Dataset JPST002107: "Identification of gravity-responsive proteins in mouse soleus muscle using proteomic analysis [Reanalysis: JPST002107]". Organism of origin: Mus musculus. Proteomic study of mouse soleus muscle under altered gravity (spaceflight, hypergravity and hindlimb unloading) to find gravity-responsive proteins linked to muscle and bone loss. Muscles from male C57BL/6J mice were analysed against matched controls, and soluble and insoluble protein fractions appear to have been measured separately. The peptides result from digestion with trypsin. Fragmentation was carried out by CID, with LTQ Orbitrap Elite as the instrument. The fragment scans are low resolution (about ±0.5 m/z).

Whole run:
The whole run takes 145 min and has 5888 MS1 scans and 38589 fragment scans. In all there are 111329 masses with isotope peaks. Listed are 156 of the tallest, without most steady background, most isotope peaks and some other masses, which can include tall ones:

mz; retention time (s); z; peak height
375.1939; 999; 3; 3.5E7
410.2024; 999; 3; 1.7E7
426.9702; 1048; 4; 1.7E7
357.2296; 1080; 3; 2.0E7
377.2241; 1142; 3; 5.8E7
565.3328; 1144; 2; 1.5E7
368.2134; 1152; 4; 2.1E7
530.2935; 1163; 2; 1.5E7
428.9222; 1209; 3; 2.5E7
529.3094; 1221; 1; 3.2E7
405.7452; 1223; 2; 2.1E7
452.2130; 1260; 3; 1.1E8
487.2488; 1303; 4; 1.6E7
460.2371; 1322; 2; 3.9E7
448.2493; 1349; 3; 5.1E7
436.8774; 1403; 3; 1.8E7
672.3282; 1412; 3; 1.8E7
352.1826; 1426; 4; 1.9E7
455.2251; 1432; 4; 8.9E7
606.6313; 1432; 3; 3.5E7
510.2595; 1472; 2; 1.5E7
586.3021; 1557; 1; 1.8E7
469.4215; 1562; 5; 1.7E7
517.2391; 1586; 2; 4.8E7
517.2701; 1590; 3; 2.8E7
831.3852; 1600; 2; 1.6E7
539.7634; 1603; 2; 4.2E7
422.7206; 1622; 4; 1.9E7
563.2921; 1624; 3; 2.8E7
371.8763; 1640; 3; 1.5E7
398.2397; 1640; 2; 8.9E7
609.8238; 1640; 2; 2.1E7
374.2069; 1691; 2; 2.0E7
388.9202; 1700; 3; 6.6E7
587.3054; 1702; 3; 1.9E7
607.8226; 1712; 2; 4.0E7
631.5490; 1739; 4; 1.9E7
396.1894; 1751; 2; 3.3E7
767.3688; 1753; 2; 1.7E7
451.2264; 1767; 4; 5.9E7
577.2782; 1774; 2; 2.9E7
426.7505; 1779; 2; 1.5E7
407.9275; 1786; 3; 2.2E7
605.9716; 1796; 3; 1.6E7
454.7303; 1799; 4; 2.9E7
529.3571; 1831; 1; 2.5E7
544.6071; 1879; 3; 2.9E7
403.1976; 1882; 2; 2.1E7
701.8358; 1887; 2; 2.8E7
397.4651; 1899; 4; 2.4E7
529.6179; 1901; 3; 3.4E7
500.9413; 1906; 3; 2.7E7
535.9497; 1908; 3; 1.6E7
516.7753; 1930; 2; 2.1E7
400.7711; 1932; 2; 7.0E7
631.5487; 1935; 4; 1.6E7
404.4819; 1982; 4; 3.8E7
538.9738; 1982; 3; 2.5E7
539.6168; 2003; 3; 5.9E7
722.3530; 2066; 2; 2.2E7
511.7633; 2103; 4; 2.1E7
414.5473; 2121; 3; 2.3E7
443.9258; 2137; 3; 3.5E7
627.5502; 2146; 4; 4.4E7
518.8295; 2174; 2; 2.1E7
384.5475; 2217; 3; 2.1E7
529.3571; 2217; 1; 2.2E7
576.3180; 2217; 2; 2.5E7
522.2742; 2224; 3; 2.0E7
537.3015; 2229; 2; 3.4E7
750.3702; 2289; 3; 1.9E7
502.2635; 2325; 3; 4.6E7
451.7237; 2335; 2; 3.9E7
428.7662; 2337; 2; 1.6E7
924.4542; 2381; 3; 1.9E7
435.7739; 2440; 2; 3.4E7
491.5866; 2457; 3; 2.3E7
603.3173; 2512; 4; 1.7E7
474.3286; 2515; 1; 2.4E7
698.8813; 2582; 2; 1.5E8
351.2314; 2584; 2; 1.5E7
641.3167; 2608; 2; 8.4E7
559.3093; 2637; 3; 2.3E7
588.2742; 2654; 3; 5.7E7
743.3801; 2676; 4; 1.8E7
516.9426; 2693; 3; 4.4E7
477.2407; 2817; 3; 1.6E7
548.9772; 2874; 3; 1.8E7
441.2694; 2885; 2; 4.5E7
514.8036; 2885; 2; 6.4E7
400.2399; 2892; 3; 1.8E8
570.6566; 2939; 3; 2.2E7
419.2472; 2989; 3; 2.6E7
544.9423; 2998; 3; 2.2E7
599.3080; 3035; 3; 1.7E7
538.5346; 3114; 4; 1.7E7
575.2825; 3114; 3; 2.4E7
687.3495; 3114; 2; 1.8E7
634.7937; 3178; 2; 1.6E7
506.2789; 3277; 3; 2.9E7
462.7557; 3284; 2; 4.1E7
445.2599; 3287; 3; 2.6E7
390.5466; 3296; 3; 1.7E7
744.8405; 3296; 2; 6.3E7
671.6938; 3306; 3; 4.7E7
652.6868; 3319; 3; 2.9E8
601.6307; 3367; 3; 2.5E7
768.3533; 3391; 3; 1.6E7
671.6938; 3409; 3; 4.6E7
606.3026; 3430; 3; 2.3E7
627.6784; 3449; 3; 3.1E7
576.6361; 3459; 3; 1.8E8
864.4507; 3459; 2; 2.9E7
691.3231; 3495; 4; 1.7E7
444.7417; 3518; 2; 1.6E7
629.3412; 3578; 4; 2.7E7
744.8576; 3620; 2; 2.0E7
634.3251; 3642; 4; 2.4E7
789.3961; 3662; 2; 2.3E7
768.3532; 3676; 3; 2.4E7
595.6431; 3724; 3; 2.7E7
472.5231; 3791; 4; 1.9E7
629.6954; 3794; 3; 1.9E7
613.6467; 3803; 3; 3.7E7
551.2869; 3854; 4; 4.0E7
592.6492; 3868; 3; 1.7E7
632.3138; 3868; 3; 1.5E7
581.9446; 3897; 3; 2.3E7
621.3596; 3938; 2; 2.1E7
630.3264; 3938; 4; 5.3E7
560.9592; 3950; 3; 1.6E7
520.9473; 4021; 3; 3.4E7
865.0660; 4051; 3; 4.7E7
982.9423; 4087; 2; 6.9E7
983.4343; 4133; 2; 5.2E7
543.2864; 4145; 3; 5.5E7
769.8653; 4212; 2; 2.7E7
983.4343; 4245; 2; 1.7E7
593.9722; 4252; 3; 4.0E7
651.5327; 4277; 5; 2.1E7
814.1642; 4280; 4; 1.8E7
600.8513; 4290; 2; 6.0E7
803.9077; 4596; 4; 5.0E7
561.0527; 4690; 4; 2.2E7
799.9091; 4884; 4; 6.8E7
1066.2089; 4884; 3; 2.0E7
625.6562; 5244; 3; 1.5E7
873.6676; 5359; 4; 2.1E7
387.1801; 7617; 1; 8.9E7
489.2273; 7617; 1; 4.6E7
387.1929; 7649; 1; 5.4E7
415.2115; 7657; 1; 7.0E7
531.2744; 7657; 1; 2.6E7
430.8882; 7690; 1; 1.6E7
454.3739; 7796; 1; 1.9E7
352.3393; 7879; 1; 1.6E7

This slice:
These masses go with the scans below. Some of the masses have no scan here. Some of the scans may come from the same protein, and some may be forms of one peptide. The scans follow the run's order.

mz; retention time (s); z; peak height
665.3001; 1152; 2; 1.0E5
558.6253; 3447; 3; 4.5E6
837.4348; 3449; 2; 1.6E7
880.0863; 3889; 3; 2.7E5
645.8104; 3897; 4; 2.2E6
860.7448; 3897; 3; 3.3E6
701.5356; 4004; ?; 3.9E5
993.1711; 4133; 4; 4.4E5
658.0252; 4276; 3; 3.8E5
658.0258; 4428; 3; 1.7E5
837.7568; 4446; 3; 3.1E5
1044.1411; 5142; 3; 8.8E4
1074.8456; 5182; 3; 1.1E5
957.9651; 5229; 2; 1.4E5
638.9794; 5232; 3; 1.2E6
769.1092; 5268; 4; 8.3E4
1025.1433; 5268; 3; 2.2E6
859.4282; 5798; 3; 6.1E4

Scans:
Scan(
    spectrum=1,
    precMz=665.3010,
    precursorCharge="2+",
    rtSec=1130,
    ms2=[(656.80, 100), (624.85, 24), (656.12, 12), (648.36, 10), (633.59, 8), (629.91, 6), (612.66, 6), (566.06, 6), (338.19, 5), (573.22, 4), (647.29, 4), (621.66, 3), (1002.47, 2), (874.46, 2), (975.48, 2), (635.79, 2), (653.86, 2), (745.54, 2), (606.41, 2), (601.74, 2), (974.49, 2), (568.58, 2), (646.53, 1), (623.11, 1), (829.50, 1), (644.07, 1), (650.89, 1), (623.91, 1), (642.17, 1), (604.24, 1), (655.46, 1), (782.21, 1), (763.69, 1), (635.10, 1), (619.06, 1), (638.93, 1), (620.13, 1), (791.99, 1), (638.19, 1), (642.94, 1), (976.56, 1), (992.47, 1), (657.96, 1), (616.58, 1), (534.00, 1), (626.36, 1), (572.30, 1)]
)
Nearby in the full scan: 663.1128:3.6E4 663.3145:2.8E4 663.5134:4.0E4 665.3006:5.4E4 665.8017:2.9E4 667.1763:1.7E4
Annotation:
338.19 y2
1002.47 y7
566.06 y8(2+)
656.12 p-H2O(2+)
Ranking:
  QAKQEM(ox)MEYR (moderate, 70%)
  QAKQEMM(ox)EYR (very low, 25%)

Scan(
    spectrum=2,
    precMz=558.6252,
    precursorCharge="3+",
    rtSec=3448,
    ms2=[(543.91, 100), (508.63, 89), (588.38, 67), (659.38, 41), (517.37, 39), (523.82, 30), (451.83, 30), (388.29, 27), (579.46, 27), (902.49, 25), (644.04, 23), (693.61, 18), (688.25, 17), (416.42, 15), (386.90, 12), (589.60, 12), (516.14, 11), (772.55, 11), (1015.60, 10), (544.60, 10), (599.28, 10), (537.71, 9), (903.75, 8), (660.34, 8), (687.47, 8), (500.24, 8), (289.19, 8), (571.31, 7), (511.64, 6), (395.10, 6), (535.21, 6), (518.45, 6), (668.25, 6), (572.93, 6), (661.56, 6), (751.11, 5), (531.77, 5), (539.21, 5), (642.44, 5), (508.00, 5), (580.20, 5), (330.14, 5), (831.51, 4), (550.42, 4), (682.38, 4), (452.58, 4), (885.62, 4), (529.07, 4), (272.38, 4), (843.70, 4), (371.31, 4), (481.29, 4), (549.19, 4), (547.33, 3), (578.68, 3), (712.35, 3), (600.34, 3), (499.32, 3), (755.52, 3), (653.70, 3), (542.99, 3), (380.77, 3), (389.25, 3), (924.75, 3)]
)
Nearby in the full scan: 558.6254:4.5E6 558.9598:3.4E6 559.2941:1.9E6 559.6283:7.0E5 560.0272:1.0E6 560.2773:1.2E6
Annotation:
289.19 y2
388.29 y3
517.37 y4
588.38 y5
659.38 y6
772.55 y7
386.90 y7(2+)
831.51 b7
416.42 b7(2+)
902.49 b8
451.83 b8(2+)
1015.60 b9
508.63 b9(2+)
543.91 b10(2+)
644.04 b12(2+)
693.61 b13(2+)
371.31 y3-NH3
571.31 y5-NH3
389.25 y3+i
660.34 y6+i
Ranking:
  FLEQQNAALAAEVNR (very high, 99%)

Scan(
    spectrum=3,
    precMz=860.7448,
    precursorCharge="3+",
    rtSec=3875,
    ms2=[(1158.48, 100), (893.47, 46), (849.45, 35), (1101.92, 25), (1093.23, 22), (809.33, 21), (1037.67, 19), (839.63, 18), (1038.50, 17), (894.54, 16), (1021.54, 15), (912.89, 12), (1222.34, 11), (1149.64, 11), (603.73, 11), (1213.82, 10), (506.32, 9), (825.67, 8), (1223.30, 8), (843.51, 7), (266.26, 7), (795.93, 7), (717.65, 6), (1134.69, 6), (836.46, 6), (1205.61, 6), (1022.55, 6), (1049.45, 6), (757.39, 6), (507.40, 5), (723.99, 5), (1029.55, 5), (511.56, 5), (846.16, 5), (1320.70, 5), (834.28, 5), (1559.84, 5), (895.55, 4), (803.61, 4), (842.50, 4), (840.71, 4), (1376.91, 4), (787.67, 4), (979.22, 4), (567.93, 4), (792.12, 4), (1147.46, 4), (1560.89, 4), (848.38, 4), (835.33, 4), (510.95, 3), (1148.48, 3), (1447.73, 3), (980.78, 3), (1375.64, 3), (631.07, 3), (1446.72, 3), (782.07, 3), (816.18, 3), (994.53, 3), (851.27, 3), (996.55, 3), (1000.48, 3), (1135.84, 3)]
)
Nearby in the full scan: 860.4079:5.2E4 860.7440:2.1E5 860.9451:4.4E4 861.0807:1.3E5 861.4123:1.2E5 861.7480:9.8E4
Annotation:
506.32 y4
836.46 y7
893.47 y8
1021.54 y9
1134.69 y10
567.93 y10(2+)
1205.61 y11
603.73 y11(2+)
1320.70 y12
717.65 y13(2+)
782.07 y14(2+)
912.89 y16(2+)
1037.67 y18(2+)
1101.92 y19(2+)
1158.48 y20(2+)
1222.34 y21(2+)
266.26 b2
757.39 b6
1147.46 b9
1375.64 b11
1446.72 b12
723.99 b12(2+)
1559.84 b13
809.33 y21-H2O(3+)
1000.48 b8-H2O
894.54 y8+i
1022.55 y9+i
1135.84 y10+i
1447.73 b12+i
1560.89 b13+i
Ranking:
  HQIQSYTC(cam)EIDALKGTNDSLMR (very high, 99%)

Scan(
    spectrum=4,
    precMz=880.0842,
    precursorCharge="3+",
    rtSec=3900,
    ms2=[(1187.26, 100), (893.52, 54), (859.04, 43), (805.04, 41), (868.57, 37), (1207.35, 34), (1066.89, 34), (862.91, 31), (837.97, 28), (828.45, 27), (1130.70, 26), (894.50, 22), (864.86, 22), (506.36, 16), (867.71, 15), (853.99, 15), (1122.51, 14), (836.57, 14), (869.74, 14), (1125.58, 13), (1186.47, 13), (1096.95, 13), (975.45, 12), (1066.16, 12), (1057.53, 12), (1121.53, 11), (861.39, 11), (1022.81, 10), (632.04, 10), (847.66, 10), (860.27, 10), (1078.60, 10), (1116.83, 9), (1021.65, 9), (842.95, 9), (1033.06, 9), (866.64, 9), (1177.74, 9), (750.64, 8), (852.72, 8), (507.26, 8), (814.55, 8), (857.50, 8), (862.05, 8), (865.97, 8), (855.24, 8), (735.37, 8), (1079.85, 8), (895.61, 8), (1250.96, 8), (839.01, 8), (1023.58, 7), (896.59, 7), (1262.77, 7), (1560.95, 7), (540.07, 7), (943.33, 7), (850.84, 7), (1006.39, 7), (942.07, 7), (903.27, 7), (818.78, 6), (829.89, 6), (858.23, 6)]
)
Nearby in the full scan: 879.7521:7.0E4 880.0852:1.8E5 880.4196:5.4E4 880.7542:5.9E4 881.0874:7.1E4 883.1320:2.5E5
Against scan 3, this peptide measures about 58.02 Da heavier. The peaks in common include that scan's y4, y7 and y8. Shifted by that mass, divided by the ion's charge: scan 3's y19(2+) to 1130.70, y20(2+) to 1187.26.
Annotation:
506.36 y4
735.37 y6
836.57 y7
893.52 y8
1130.70 y19(2+)
1187.26 y20(2+)
1066.89 y18(2+) or b18(2+)
894.50 y8+i
Ranking:
  HQIQSYTC(cam)EIDALK(cm)GTNDSLMR (moderate, 70%)

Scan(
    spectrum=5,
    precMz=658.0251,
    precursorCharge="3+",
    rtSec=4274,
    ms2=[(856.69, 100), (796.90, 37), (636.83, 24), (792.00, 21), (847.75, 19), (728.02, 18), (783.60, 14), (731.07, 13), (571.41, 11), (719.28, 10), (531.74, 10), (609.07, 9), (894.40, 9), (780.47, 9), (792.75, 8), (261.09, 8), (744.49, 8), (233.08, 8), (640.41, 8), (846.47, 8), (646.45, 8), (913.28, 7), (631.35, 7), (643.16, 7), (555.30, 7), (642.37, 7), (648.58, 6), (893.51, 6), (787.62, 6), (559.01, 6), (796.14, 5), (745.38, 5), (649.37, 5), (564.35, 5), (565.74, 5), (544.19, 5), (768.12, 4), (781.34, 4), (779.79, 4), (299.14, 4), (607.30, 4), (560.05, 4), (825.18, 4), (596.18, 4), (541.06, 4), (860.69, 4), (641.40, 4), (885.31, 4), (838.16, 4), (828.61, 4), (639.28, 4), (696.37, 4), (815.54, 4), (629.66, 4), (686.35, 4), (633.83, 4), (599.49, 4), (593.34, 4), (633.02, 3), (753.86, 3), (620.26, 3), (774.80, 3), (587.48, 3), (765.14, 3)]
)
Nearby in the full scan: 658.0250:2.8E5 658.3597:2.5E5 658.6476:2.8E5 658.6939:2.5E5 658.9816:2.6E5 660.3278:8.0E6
Annotation: no assignments
Ranking: no reliable match

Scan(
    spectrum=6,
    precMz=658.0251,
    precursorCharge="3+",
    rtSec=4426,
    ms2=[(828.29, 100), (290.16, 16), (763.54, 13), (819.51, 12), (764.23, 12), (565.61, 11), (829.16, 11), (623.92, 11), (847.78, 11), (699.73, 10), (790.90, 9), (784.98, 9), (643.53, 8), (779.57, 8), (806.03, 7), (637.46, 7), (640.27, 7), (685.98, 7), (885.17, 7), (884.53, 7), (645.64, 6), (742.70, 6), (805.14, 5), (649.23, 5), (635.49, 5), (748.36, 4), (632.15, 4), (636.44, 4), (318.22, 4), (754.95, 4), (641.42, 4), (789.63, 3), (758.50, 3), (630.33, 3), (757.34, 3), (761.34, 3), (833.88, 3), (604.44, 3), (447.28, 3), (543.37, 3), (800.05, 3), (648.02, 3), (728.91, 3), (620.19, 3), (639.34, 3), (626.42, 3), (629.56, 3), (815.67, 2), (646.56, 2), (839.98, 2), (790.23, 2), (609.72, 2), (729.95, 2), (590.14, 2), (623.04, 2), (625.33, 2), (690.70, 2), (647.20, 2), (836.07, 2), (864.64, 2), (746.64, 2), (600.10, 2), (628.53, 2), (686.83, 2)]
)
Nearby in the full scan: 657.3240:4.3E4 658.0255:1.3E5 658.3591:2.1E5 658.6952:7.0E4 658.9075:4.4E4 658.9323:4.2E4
Annotation:
758.50 y6
699.73 y13(2+)
763.54 y14(2+)
828.29 y15(2+)
318.22 b2
447.28 b3
290.16 a2
Ranking:
  (cam)-FLEQQNAALAAEVNRLK (high, 85%)

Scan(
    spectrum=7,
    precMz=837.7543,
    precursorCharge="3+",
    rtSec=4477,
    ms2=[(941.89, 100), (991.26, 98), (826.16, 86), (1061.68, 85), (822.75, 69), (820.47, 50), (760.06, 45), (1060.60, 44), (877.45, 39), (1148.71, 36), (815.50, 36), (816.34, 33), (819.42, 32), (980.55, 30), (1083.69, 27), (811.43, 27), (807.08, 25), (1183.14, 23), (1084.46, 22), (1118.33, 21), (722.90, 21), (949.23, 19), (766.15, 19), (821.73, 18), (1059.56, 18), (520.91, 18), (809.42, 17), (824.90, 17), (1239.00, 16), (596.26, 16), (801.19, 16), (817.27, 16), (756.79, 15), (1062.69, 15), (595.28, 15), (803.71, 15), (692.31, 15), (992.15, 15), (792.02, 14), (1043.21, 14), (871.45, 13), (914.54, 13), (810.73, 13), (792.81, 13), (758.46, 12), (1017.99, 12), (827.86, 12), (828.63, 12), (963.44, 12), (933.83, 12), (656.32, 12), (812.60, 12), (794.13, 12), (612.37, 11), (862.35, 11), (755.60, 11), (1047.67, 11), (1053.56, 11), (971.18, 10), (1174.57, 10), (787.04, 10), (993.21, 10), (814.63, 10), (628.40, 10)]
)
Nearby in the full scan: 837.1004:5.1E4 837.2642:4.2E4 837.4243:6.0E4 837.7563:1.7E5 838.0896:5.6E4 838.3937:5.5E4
Annotation:
820.47 y13(2+)
877.45 y14(2+)
941.89 y15(2+)
991.26 y16(2+)
1148.71 y18(2+)
814.63 b13(2+)
980.55 b16(2+)
1183.14 b19(2+)
Ranking:
  TNEK(cm)VELQELNDRFANYIEK (moderate, 75%)

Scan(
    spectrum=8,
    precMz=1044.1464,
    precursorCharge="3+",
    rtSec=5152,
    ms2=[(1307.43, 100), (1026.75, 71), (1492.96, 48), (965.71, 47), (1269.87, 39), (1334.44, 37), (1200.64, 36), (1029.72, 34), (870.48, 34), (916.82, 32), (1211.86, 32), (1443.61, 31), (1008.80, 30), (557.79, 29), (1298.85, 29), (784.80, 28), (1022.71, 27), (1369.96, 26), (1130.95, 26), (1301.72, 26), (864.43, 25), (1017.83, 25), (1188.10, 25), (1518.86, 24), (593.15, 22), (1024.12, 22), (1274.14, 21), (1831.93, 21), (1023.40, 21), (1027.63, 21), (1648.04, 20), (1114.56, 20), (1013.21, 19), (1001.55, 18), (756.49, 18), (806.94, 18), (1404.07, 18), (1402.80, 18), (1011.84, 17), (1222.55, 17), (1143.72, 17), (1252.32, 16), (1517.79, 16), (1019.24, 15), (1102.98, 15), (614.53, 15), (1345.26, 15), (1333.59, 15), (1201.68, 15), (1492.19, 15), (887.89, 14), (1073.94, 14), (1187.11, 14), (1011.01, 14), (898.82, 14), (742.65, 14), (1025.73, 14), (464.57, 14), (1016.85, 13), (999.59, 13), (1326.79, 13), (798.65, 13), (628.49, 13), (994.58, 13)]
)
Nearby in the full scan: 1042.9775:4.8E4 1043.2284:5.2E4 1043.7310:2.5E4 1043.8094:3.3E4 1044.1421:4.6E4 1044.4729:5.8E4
Annotation: no assignments
Ranking: unknown

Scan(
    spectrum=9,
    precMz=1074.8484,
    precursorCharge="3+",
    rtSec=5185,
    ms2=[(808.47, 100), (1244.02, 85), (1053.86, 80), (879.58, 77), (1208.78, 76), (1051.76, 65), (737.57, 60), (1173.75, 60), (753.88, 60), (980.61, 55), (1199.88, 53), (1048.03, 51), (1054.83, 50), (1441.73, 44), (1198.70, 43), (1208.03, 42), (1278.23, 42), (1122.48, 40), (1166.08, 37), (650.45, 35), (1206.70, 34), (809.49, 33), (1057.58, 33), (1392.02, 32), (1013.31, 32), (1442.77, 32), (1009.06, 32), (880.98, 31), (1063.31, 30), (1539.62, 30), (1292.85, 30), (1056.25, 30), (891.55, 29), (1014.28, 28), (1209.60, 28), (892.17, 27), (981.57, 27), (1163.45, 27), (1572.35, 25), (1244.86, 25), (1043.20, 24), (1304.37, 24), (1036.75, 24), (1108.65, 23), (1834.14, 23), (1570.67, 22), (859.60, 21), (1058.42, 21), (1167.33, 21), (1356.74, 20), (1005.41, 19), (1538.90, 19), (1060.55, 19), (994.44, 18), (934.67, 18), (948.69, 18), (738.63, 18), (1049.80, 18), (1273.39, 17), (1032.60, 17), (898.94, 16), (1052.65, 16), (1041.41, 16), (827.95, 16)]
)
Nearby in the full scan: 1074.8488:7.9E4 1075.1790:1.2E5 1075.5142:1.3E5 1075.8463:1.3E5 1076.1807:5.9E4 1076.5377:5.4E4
Annotation:
650.45 y6
737.57 y7
808.47 y8
879.58 y9
980.61 y10
1051.76 y11
1198.70 y12
1441.73 y14
1570.67 y15
859.60 y16(2+)
1009.06 y19(2+)
1036.75 y27(3+)
1206.70 b9
891.55 b14(2+)
948.69 b15(2+)
1013.31 b16(2+)
1122.48 b18(2+)
1208.03 b20(2+)
1244.02 b21(2+)
1538.90 b27(2+)
1049.80 y20-H2O(2+)
1278.23 b22-H2O(2+)
738.63 y7+i
809.49 y8+i
981.57 y10+i
1052.65 y11+i
1442.77 y14+i
Ranking:
  DIK(cam)EKLC(cam)YVALDFENEM(ox)ATAASSSSLEK (very low, 25%)
  DIKEK(cam)LC(cam)YVALDFENEM(ox)ATAASSSSLEK (very low, 25%)
  DIKE(cam)KLC(cam)YVALDFENEM(ox)ATAASSSSLEK (very low, 10%)
  D(cam)IKEKLC(cam)YVALDFENEM(ox)ATAASSSSLEK (very low, 5%)

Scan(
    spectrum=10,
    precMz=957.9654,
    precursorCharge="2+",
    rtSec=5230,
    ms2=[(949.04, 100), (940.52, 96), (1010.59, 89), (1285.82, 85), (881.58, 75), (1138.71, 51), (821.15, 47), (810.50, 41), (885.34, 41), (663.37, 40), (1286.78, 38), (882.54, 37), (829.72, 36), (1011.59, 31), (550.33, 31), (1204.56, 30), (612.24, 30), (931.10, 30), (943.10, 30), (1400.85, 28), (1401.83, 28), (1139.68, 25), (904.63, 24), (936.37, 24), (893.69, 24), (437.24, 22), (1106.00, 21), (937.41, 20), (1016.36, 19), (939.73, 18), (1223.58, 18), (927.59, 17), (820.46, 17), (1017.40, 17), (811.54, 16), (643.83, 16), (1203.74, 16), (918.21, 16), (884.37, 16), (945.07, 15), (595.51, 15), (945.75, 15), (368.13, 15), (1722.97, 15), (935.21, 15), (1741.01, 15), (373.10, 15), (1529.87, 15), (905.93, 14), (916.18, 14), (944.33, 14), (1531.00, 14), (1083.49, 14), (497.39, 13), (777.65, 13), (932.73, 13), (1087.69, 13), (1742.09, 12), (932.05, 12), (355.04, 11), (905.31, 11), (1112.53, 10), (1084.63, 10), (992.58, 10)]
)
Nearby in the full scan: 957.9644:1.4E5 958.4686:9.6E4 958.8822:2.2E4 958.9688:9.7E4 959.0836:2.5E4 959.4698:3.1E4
Annotation:
437.24 y3
550.33 y4
663.37 y5
810.50 y6
881.58 y7
1010.59 y8
1138.71 y9
1285.82 y10
1400.85 y11
1529.87 y12
829.72 y13(2+)
893.69 y14(2+)
1741.01 b14
992.58 y8-H2O
368.13 b3-H2O
612.24 b5-H2O
949.04 p-H2O(2+)
811.54 y6+i
882.54 y7+i
1011.59 y8+i
1139.68 y9+i
1286.78 y10+i
1401.83 y11+i
1531.00 y12+i
1742.09 b14+i
Ranking:
  EQQEDFKEAFLLFDR (very high, 99%)

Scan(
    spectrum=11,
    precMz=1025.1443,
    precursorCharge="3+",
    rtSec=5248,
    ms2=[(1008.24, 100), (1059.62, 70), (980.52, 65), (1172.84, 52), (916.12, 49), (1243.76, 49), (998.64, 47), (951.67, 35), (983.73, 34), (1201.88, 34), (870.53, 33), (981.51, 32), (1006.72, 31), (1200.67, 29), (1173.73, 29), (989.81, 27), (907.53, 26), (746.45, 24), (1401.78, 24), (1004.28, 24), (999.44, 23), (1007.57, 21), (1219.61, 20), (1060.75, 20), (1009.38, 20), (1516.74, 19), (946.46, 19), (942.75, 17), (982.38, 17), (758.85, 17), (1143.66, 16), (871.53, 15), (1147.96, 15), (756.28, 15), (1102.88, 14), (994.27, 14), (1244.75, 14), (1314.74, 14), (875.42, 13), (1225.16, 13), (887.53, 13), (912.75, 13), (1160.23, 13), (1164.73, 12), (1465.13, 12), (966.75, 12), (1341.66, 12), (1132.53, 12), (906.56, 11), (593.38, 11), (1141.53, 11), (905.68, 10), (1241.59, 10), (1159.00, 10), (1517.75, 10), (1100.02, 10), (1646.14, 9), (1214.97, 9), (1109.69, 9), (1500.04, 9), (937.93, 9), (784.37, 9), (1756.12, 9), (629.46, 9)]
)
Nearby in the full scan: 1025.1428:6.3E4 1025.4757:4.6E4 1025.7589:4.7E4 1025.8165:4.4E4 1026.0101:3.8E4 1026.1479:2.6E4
Annotation:
593.38 y5
870.53 y7
983.73 y8
1143.66 y9
1200.67 y10
1314.74 y11
1401.78 y12
1516.74 y13
758.85 y13(2+)
887.53 y15(2+)
916.12 y16(2+)
951.67 y17(2+)
1008.24 y18(2+)
1100.02 y20(2+)
1164.73 y21(2+)
746.45 b6
875.42 b7
946.46 b8
1059.62 b9
1172.84 b10
1243.76 b11
1102.88 b20(2+)
629.46 b5-H2O
871.53 y7+i
1060.75 b9+i
1173.73 b10+i
1244.75 b11+i
1517.75 y13+i
Ranking:
  MKEEEVEALLAGQEDSNGC(cam)INYEAFVK (very high, 99%)

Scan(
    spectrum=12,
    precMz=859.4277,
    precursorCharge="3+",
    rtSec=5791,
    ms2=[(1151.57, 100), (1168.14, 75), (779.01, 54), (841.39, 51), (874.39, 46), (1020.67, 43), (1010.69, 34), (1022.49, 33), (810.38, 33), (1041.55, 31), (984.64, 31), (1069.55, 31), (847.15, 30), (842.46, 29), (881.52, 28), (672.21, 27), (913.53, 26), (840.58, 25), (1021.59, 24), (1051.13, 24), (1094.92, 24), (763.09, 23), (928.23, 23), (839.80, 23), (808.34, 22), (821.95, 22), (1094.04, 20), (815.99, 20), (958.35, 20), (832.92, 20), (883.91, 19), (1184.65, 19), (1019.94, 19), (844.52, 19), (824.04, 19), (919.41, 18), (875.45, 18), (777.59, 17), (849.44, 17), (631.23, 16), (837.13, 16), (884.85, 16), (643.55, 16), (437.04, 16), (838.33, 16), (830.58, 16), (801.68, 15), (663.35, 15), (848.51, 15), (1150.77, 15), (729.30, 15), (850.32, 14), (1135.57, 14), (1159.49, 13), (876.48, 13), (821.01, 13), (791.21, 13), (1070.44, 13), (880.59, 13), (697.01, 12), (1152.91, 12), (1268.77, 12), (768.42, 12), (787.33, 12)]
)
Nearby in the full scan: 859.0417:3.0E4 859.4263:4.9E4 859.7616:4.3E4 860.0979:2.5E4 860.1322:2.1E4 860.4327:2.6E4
Annotation:
437.04 y3
663.35 y5
810.38 y6
881.52 y7
1010.69 y8
643.55 y10(2+)
958.35 y15(2+)
1022.49 y16(2+)
919.41 b7
848.51 b13(2+)
883.91 b14(2+)
Ranking:
  (cam)-IEFSKEQQEDFKEAFLLFDR (very low, 30%)
  IEFSK(cam)EQQEDFKEAFLLFDR (very low, 25%)
  IEFSKEQQEDFK(cam)EAFLLFDR (very low, 5%)

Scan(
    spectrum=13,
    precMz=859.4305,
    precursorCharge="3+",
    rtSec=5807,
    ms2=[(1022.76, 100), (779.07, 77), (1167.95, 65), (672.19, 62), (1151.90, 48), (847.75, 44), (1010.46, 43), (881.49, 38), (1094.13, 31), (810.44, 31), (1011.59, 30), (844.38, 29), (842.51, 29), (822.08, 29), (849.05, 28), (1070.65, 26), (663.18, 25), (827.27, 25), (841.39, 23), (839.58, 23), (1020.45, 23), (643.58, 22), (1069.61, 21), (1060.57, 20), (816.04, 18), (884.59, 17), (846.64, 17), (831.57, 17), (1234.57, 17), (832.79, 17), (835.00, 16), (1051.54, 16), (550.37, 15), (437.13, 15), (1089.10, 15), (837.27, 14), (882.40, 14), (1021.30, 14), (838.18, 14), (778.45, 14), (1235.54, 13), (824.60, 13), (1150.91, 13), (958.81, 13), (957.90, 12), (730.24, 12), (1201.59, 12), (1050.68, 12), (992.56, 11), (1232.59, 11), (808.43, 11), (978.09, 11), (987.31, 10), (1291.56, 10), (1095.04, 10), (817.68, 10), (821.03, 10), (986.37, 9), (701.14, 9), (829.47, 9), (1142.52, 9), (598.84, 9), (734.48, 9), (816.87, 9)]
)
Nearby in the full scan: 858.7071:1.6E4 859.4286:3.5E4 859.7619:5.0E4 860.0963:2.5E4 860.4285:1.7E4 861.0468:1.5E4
Annotation:
437.13 y3
550.37 y4
663.18 y5
810.44 y6
881.49 y7
1010.46 y8
643.58 y10(2+)
829.47 y13(2+)
1050.68 y16(2+)
1094.13 y17(2+)
1167.95 y18(2+)
779.07 y18(3+)
1291.56 b10
1070.65 b17(2+)
1201.59 b19(2+)
957.90 y15(2+) or b15(2+)
882.40 y7+i
1011.59 y8+i
Ranking:
  IEFSK(cam)EQQEDFKEAFLLFDR (very low, 30%)
  IEFSKE(cam)QQEDFKEAFLLFDR (very low, 20%)
  IEFSKEQQE(cam)DFKEAFLLFDR (very low, 10%)
  IEFSKEQQEDFK(cam)EAFLLFDR (very low, 10%)

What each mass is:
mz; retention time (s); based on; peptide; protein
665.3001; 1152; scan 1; QAKQEM(ox)MEYR (site uncertain); Des
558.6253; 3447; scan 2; FLEQQNAALAAEVNR; Des
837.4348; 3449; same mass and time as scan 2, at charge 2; FLEQQNAALAAEVNR; Des
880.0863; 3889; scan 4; HQIQSYTC(cam)EIDALK(cm)GTNDSLMR (uncertain); Des, if the peptide is right
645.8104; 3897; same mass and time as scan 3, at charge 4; HQIQSYTC(cam)EIDALKGTNDSLMR; Des
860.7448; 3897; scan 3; HQIQSYTC(cam)EIDALKGTNDSLMR; Des
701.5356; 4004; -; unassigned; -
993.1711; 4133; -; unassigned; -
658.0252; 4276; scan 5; unassigned; -
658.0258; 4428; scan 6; (cam)-FLEQQNAALAAEVNRLK; Des
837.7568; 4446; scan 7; TNEK(cm)VELQELNDRFANYIEK (uncertain); Des, if the peptide is right
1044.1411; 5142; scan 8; unassigned; -
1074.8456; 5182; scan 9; DIK(cam)EKLC(cam)YVALDFENEM(ox)ATAASSSSLEK (only a guess); Acta1 (or a close relative), if the peptide is right
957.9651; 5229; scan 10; EQQEDFKEAFLLFDR; Myl1
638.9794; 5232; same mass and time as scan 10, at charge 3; EQQEDFKEAFLLFDR; Myl1
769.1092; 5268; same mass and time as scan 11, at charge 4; MKEEEVEALLAGQEDSNGC(cam)INYEAFVK; Myl1
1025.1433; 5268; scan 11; MKEEEVEALLAGQEDSNGC(cam)INYEAFVK; Myl1
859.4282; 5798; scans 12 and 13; IEFSK(cam)EQQEDFKEAFLLFDR (only a guess); Myl1, if the peptide is right

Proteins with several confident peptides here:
- Scans 1, 2, 3 and 6: 4 peptides of Desmin (Des, P31001). These scans cover residues 127-143 and 315-346 of its 469 residues. Scans 4 and 7 may belong here too.
- Scans 10 and 11: 2 peptides of Myosin light chain 1/3, skeletal muscle isoform (Myl1, P05977). These scans cover residues 44-58 and 157-183 of its 188 residues. Scans 12 and 13 may belong here too.